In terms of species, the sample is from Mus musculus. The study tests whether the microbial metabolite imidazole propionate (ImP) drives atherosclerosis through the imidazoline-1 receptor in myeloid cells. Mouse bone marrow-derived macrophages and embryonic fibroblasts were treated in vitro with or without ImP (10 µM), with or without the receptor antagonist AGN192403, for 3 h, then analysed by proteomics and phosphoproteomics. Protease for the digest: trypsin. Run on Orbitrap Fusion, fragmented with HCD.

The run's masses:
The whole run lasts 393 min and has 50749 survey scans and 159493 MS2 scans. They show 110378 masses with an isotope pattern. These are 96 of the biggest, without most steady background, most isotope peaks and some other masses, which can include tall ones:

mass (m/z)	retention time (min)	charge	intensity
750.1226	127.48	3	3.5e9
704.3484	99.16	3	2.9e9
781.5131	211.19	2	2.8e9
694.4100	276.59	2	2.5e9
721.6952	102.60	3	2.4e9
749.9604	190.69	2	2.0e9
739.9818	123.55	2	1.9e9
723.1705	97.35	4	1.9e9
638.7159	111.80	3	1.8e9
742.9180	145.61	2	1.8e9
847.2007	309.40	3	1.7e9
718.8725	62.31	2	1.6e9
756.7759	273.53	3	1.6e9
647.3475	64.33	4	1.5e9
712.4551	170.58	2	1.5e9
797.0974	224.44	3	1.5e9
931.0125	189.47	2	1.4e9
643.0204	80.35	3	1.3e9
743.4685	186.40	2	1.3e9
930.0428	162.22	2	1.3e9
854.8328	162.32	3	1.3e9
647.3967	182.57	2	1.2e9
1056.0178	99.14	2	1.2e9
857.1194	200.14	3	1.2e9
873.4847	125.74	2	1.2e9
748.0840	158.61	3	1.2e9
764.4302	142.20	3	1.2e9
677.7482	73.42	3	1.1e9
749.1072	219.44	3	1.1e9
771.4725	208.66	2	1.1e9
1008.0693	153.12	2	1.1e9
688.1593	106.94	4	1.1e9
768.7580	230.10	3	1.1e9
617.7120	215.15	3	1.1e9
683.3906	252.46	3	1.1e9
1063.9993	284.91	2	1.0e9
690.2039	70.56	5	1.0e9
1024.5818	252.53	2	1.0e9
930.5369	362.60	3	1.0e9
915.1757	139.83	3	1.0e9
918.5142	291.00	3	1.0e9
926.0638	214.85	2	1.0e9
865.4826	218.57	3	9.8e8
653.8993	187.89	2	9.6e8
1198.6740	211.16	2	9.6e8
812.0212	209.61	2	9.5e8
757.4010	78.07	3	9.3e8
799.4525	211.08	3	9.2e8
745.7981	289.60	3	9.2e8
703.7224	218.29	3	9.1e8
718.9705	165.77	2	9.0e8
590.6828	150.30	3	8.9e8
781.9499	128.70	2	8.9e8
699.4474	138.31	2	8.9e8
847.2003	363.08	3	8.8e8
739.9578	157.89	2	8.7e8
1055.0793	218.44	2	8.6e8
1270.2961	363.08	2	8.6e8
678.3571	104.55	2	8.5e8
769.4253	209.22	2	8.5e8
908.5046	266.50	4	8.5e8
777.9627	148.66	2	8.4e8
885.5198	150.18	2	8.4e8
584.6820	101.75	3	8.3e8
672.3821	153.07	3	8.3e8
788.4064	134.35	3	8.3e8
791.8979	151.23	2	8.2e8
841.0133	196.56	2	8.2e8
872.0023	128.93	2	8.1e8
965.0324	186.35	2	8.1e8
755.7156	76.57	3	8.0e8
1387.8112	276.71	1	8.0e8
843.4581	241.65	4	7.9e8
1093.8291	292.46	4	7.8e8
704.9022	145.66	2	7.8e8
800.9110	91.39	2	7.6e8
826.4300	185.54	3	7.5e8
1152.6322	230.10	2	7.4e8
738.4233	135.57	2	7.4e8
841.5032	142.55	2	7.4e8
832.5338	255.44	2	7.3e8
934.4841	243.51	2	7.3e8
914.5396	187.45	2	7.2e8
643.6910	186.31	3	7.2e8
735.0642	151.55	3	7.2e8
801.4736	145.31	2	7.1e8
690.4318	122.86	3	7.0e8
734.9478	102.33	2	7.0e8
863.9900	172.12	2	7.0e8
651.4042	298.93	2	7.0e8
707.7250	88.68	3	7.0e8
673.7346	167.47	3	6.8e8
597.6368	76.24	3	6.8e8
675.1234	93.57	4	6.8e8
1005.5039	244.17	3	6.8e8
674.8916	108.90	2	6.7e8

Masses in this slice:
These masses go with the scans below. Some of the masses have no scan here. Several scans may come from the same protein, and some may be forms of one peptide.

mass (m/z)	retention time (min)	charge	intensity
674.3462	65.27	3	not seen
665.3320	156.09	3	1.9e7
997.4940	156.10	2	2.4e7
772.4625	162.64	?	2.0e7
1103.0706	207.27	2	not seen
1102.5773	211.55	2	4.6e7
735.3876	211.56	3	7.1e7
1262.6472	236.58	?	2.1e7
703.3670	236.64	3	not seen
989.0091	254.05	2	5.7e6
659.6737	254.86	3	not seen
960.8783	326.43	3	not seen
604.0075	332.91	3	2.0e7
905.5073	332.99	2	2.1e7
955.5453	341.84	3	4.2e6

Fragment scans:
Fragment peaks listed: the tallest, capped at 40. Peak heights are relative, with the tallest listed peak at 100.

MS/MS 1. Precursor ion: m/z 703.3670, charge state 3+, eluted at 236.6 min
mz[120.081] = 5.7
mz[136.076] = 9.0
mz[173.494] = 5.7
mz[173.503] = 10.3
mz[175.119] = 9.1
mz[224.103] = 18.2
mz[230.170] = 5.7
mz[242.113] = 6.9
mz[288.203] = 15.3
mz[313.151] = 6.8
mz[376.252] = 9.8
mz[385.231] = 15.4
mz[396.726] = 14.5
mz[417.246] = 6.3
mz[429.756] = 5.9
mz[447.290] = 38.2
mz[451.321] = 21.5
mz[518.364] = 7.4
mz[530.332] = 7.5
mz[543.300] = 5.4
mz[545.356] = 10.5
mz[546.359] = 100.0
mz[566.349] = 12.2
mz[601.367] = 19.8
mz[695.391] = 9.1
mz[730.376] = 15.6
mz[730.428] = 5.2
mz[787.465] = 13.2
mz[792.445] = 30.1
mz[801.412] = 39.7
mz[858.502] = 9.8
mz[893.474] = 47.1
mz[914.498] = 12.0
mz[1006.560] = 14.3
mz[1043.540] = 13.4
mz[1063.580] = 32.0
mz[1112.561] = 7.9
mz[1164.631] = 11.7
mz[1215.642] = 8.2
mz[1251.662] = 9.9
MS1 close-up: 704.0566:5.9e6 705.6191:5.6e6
Fragment matches: y1 +K(+304.21) at 451.32, y2 +D at 566.35, y3 +E at 695.39, y4 +P at 792.45, y4^2+ at 396.73, b3 +(+304.21)-YFD at 730.38, b4 +A at 801.41, b5 +L at 914.50, b6 +E at 1043.54, imm. F at 120.08, imm. Y at 136.08
Putative peptide: (+304.21)-YFDALEC(+57.02)LPEDK(+304.21) [high, 99%]

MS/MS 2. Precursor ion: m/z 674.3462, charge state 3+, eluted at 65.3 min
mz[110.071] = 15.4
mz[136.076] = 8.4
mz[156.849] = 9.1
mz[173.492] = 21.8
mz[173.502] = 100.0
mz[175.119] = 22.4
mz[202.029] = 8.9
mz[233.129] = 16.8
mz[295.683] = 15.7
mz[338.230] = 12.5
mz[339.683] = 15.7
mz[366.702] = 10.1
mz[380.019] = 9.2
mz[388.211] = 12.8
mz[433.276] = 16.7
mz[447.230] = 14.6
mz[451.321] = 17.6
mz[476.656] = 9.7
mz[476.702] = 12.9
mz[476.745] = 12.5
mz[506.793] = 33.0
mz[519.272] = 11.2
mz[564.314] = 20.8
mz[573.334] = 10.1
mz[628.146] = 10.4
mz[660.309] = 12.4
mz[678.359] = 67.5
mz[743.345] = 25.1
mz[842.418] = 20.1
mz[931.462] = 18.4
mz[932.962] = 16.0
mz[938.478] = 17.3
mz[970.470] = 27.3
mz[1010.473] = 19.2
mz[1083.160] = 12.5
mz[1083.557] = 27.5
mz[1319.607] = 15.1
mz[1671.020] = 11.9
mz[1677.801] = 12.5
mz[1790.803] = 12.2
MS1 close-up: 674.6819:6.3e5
Fragment matches: y1 +R at 175.12, y6 at 743.35, y7 +V at 842.42, y8 +Q at 970.47, y9 +I at 1083.56, b1 +(+304.21)-Q at 433.28, b2 +M at 564.31, b3 +N at 678.36, b5 +PY at 938.48, imm. H at 110.07, imm. Y at 136.08
Putative peptide: (+304.21)-QMNPYIQVTSHQN(+0.98)R [medium, 75%]; (+304.21)-QMNPYIQVTSHQ(+0.98)NR [very low, 20%]
The doubt is over which residue is modified.

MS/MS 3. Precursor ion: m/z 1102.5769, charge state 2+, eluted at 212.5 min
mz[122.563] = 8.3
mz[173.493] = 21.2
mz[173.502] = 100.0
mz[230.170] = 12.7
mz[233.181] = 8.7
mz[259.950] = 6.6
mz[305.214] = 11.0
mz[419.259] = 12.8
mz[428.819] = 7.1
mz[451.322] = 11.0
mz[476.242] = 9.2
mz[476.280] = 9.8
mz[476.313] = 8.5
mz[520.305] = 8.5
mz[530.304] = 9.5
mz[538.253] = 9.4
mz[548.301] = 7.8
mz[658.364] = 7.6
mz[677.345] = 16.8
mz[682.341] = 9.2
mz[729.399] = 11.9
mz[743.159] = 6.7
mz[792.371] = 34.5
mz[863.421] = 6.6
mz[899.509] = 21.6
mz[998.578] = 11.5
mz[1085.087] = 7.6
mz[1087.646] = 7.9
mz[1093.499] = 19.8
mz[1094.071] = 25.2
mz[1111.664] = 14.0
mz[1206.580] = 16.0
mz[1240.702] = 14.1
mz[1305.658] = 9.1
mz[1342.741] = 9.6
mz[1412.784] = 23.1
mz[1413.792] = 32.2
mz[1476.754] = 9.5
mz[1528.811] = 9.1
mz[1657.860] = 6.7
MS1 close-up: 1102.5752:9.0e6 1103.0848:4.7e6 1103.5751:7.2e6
Fragment matches: y5 at 530.30, y6 +Q at 658.36, y7 +A at 729.40, y9 +GL at 899.51, y10 +V at 998.58, y11 +L at 1111.66, y12 +E at 1240.70, y14 +AT at 1412.78, b1 +(+304.21)-N at 419.26, b2 +E at 548.30, b3 +E at 677.35, b4 +D at 792.37, b7 +ATE at 1093.50, b8 +L at 1206.58, b9 +V at 1305.66, a2 at 520.31, p-17^2+ at 1094.07, whole tag at 305.21, y14 M+1 at 1413.79
Putative peptide: (+304.21)-NEEDATELVGLAQAVNAR [high, 99%]

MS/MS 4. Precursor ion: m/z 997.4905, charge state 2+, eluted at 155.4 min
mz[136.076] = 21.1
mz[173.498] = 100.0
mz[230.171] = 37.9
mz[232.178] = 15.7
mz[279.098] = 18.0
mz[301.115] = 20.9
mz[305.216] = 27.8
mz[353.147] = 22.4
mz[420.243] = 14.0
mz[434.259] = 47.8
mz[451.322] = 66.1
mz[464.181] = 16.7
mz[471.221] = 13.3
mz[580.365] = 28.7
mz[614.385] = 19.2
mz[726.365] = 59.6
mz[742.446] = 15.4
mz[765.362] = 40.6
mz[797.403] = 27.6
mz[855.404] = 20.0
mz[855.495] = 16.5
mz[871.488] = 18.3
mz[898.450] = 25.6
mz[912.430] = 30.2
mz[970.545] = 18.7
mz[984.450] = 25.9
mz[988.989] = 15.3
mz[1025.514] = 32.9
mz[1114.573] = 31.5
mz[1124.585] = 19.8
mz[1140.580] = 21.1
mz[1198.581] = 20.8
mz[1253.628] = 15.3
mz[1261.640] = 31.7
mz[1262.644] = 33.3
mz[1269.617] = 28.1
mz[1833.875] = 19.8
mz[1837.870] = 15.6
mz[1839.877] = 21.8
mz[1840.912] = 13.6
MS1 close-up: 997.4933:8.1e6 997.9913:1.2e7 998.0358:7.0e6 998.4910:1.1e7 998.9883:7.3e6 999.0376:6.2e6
Fragment matches: y1 +K(+304.21) at 451.32, y2 +E at 580.37, y4 +FQ at 855.50, y7 +GSD at 1114.57, y8 +F at 1261.64, b2 +YD at 279.10, b4 +GQ at 464.18, p-17^2+ at 988.99, internal-DGQ at 301.12, imm. Y at 136.08, whole tag at 305.22, y8 M+1 at 1262.64
Putative peptide: YDGQVAVFGSDFQEK(+304.21) [high, 99%]

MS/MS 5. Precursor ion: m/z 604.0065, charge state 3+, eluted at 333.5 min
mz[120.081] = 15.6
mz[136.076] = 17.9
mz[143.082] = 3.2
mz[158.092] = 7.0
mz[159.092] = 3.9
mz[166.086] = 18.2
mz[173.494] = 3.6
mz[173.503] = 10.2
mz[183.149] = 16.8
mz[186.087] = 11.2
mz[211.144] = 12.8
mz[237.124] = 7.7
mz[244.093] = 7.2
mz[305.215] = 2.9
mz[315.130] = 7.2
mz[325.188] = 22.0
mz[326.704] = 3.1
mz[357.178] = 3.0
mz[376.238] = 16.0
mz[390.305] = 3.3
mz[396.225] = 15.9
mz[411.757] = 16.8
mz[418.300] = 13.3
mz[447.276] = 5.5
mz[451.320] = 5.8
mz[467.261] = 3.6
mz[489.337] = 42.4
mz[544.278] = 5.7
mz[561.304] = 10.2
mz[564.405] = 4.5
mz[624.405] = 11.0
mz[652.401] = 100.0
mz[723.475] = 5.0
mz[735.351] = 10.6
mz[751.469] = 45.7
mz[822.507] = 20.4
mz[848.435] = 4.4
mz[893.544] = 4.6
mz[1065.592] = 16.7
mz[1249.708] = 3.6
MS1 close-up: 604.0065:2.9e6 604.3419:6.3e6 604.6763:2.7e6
Fragment matches: y1 +F at 166.09, y2 +A at 237.12, y5 +PIN at 561.30, b1 +(+304.21)-L at 418.30, b2 +A at 489.34, b3 +Y at 652.40, b4 +V at 751.47, b5 +A at 822.51, b6 +A at 893.54, b8 +GD at 1065.59, b10 +LA at 1249.71, y5-17 at 544.28, a1 at 390.31, a3 at 624.41, a4 at 723.48, internal-AA at 143.08, internal-NA-28 at 158.09, internal-PI-28 at 183.15, internal-NA at 186.09, internal-PI at 211.14, internal-AGD at 244.09, internal-AAGD at 315.13, internal-PIN at 325.19, internal-AGDL at 357.18, internal-APIN at 396.23, imm. F at 120.08, imm. Y at 136.08, whole tag at 305.22
Putative peptide: (+304.21)-LAYVAAGDLAPINAF [high, 99%]

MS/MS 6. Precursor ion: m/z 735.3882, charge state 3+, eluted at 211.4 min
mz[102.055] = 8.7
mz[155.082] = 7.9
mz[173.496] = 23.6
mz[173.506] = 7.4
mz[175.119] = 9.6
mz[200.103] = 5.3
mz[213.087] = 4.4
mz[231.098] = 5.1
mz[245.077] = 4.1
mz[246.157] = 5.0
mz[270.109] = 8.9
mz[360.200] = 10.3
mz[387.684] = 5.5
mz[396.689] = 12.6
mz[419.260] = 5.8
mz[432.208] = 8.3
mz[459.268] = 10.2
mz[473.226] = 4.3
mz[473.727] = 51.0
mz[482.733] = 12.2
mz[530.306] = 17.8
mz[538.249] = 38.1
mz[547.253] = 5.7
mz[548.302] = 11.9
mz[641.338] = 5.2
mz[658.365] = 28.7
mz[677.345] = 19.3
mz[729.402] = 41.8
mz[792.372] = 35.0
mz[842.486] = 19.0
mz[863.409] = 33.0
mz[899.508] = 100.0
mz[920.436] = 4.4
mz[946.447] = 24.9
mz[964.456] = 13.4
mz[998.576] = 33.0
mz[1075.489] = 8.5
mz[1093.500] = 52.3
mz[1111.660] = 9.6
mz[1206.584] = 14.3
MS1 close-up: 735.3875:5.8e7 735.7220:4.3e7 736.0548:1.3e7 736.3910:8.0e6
Same neutral mass as scan 3, in a different charge state. Shared peaks include that scan's b7, b8, y5, y6, y7, y9, y10 and y11.
Fragment matches: y1 +R at 175.12, y2 +A at 246.16, y3 +N at 360.20, y4 +V at 459.27, y5 +A at 530.31, y6 +Q at 658.37, y7 +A at 729.40, y8 +L at 842.49, y9 +G at 899.51, y10 +V at 998.58, y11 +L at 1111.66, b1 +(+304.21)-N at 419.26, b2 +E at 548.30, b3 +E at 677.35, b4 +D at 792.37, b5 +A at 863.41, b6 +T at 964.46, b7 +E at 1093.50, b8 +L at 1206.58, y6-17 at 641.34, b6-18 at 946.45, b7-18 at 1075.49, internal-AQ at 200.10, internal-TE-18 at 213.09, internal-TE at 231.10, internal-ED at 245.08, imm. E at 102.06
Putative peptide: (+304.21)-NEEDATELVGLAQAVNAR [high, 99%]

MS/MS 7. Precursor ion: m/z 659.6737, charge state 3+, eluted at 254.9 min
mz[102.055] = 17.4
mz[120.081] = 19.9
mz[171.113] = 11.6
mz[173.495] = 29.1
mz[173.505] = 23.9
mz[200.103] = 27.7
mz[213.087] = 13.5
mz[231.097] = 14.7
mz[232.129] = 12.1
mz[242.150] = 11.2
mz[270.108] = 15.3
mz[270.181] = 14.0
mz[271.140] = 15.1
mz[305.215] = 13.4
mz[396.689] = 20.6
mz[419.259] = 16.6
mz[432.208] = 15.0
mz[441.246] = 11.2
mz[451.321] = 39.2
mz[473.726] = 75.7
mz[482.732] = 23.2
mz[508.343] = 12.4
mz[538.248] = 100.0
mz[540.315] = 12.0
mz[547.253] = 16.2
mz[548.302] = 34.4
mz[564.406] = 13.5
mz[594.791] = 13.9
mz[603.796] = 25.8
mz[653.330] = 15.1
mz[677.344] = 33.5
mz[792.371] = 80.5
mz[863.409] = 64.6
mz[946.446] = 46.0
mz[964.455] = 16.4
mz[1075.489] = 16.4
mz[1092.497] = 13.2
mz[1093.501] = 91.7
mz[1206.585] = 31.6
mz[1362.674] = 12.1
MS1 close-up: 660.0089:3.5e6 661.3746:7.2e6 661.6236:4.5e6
Against scan 3, this peptide measures about 227.14 Da lighter. Shared peaks include that scan's b1, b2, b3, b4, b7 and b8.
Fragment matches: y2 +VN at 232.13, b1 +(+304.21)-N at 419.26, b2 +E at 548.30, b3 +E at 677.34, b4 +D at 792.37, b5 +A at 863.41, b6 +T at 964.46, b7 +E at 1093.50, b8 +L at 1206.59, b10 +VG at 1362.67, b6-18 at 946.45, b7-18 at 1075.49, internal-GL at 171.11, internal-AQ at 200.10, internal-TE-18 at 213.09, internal-TE at 231.10, internal-GLA at 242.15, internal-LVG at 270.18, internal-AQA at 271.14, imm. E at 102.06, whole tag at 305.22
Putative peptide: (+304.21)-NEEDATELVGLAQAVN [high, 99%]

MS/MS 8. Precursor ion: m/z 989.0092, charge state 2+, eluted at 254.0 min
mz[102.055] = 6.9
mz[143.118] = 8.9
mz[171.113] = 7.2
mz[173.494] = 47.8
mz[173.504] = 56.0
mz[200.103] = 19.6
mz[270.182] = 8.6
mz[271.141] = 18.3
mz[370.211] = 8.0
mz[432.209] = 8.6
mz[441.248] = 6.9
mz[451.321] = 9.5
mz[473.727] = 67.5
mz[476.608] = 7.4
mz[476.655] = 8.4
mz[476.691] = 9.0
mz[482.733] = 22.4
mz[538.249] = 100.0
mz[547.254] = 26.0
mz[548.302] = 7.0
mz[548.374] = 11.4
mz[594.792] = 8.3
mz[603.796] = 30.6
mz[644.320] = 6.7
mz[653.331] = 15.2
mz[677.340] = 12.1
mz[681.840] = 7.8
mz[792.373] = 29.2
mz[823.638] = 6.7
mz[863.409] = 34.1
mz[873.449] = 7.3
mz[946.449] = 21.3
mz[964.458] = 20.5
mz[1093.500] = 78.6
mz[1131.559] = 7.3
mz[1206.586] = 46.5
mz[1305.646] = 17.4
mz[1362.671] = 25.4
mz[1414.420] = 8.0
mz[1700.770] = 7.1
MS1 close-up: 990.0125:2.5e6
Same neutral mass as scan 7, in a different charge state. The peaks in common include that scan's b2, b3, b4, b5, b6, b7, b8 and b10.
Fragment matches: b2 +(+304.21)-NE at 548.30, b3 +E at 677.34, b4 +D at 792.37, b5 +A at 863.41, b6 +T at 964.46, b7 +E at 1093.50, b8 +L at 1206.59, b9 +V at 1305.65, b10 +G at 1362.67, b6-18 at 946.45, internal-LVG at 270.18, internal-AQA at 271.14, internal-GLAQ at 370.21, imm. E at 102.06
Putative peptide: (+304.21)-NEEDATELVGLAQAVN [high, 99%]

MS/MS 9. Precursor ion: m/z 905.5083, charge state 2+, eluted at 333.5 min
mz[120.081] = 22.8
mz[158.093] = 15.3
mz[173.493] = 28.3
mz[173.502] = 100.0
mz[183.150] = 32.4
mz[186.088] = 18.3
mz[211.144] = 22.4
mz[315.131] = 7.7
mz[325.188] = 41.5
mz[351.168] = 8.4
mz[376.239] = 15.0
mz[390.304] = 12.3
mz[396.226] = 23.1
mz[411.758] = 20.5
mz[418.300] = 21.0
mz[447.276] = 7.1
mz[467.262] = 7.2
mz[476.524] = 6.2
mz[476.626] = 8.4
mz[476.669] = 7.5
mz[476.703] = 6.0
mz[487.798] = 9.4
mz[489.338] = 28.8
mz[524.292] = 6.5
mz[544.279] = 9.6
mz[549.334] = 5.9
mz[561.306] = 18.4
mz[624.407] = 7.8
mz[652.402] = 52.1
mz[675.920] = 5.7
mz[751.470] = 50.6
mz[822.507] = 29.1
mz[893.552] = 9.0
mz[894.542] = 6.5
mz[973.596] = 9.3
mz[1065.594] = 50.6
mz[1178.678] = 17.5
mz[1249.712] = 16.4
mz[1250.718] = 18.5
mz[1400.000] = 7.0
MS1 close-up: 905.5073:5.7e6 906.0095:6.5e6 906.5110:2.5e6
Same neutral mass as scan 5, at another charge and at about the same time. The peaks in common include scan 5's b2, b3, b4, b5, b6, b8, b10 and y5.
Fragment matches: y3 +NAF at 351.17, y5 +PI at 561.31, b1 +(+304.21)-L at 418.30, b2 +A at 489.34, b3 +Y at 652.40, b4 +V at 751.47, b5 +A at 822.51, b6 +A at 893.55, b8 +GD at 1065.59, b9 +L at 1178.68, b10 +A at 1249.71, y5-17 at 544.28, a1 at 390.30, a3 at 624.41, internal-NA-28 at 158.09, internal-PI-28 at 183.15, internal-NA at 186.09, internal-PI at 211.14, internal-AAGD at 315.13, internal-PIN at 325.19, internal-APIN at 396.23, imm. F at 120.08, b10 M+1 at 1250.72
Putative peptide: (+304.21)-LAYVAAGDLAPINAF [high, 99%]

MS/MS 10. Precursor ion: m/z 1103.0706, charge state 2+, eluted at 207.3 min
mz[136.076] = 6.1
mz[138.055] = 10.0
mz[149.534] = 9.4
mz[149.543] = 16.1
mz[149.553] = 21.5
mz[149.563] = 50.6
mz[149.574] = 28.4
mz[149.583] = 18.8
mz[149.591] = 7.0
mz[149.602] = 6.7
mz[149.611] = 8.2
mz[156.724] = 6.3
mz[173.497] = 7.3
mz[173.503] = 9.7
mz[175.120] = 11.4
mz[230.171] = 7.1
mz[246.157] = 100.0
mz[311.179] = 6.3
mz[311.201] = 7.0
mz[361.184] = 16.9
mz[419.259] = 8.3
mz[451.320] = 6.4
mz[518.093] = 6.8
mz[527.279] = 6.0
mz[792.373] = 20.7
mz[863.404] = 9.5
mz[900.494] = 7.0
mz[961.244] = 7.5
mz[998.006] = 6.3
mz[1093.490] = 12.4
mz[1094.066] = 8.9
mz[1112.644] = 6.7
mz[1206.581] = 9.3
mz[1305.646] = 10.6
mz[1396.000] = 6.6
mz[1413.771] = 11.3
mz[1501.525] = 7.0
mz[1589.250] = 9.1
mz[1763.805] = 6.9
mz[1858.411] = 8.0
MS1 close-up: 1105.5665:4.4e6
Against scan 6, the neutral mass is about 0.98 Da heavier. Shared peaks include scan 6's b1, b4, b5, b7, b8, y1 and y2. Shifted by that mass: that scan's y3 to 361.18, y9 to 900.49, y11 to 1112.64.
Fragment matches: y1 +R at 175.12, y2 +A at 246.16, y3 +N(+0.98) at 361.18, y9 at 900.49, y11 +LV at 1112.64, y14 +ATE at 1413.77, b1 +(+304.21)-N at 419.26, b4 +EED at 792.37, b5 +A at 863.40, b7 +TE at 1093.49, b8 +L at 1206.58, b9 +V at 1305.65, p-18^2+ at 1094.07
Putative peptide: (+304.21)-NEEDATELVGLAQAVN(+0.98)AR [high, 99%]

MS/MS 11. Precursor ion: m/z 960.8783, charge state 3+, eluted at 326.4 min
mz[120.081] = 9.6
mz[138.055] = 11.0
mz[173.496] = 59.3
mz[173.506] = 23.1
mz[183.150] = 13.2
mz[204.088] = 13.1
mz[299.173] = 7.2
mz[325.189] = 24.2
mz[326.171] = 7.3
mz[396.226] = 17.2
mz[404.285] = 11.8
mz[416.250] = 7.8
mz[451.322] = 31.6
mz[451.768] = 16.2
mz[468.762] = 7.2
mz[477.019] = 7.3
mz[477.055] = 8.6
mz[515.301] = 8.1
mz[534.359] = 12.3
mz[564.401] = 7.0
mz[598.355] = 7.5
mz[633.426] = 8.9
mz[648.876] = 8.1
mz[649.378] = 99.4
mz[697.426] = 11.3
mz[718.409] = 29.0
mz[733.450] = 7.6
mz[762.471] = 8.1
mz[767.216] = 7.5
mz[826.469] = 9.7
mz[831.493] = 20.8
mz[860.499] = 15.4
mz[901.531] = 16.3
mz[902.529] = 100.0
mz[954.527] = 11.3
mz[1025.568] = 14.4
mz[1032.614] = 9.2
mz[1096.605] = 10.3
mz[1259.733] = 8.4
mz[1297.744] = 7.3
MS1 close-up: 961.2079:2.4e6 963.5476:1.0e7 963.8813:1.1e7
Fragment matches: y1 +K(+304.21) at 451.32, y2 +M(+15.99) at 598.36, y3 +V at 697.43, y4 +E at 826.47, y5 +Q at 954.53, y6 +A at 1025.57, y7 +A at 1096.61, b1 +(+304.21)-V at 404.29, b5 at 718.41, b6 +L at 831.49, b7 +A at 902.53, b11 at 1297.74, y2-64 at 534.36, y3-64 at 633.43, y4-64 at 762.47, y5-18^2+ at 468.76, y10-64 at 1259.73, internal-INA at 299.17, internal-PIN at 325.19, internal-APIN at 396.23, imm. F at 120.08
Putative peptide: (+304.21)-VAAGDLAPINAFIGGLAAQEVM(+15.99)K(+304.21) [high, 99%]

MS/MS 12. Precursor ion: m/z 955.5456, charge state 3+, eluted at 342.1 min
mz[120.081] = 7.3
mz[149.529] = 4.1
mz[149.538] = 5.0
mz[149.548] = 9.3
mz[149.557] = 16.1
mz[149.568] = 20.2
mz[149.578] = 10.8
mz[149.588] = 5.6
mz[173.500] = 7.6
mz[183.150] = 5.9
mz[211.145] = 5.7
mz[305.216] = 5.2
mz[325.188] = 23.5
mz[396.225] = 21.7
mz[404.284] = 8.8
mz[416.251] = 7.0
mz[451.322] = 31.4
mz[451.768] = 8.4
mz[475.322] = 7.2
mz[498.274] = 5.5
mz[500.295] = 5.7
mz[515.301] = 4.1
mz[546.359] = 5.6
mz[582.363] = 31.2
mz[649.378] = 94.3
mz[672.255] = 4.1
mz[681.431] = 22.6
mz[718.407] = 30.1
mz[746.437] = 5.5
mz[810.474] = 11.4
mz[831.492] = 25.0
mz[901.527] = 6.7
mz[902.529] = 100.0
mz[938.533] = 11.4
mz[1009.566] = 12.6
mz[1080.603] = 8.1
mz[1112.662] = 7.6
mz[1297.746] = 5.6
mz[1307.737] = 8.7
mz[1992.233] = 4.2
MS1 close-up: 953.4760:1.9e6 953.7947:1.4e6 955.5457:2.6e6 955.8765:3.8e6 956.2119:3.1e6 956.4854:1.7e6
Relative to scan 11, this peptide measures about 16.00 Da lighter. The peaks in common include that scan's b1, b5, b6, b7, b11 and y1. Shifted by that mass: scan 11's y2 to 582.36, y3 to 681.43, y4 to 810.47, y5 to 938.53, y6 to 1009.57.
Fragment matches: y1 +K(+304.21) at 451.32, y2 +M at 582.36, y3 +V at 681.43, y4 +E at 810.47, y5 +Q at 938.53, y6 +A at 1009.57, y7 +A at 1080.60, y10 +GGL at 1307.74, b1 +(+304.21)-V at 404.28, b2 +A at 475.32, b3 +A at 546.36, b5 +GD at 718.41, b6 +L at 831.49, b7 +A at 902.53, b9 +PI at 1112.66, b11 +NA at 1297.75, internal-PI-28 at 183.15, internal-PI at 211.15, internal-PIN at 325.19, internal-APIN at 396.23, imm. F at 120.08, whole tag at 305.22
Putative peptide: (+304.21)-VAAGDLAPINAFIGGLAAQEVMK(+304.21) [high, 99%]

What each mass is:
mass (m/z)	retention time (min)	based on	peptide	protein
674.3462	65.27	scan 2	(+304.21)-QMNPYIQVTSHQN(+0.98)R (site uncertain)	Uba1
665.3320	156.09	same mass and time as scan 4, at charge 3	YDGQVAVFGSDFQEK(+304.21)	Uba1
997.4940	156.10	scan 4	YDGQVAVFGSDFQEK(+304.21)	Uba1
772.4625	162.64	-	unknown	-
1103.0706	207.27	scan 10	(+304.21)-NEEDATELVGLAQAVN(+0.98)AR	Uba1
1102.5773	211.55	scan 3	(+304.21)-NEEDATELVGLAQAVNAR	Uba1
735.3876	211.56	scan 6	(+304.21)-NEEDATELVGLAQAVNAR	Uba1
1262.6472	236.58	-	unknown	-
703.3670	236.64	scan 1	(+304.21)-YFDALEC(+57.02)LPEDK(+304.21)	Uba1
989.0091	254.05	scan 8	(+304.21)-NEEDATELVGLAQAVN	Uba1
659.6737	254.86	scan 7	(+304.21)-NEEDATELVGLAQAVN	Uba1
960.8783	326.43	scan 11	(+304.21)-VAAGDLAPINAFIGGLAAQEVM(+15.99)K(+304.21)	Uba1
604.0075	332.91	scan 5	(+304.21)-LAYVAAGDLAPINAF	Uba1
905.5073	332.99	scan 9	(+304.21)-LAYVAAGDLAPINAF	Uba1
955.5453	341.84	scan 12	(+304.21)-VAAGDLAPINAFIGGLAAQEVMK(+304.21)	Uba1

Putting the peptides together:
- Scans 1, 2, 3, 4, 5, 6, 7, 8, 9, 10, 11 and 12: 7 peptides of Ubiquitin-like modifier-activating enzyme 1 (Uba1, Q02053). These scans cover residues 351-368, 386-411, 425-436, 451-465 and 538-551 of its 1058 residues.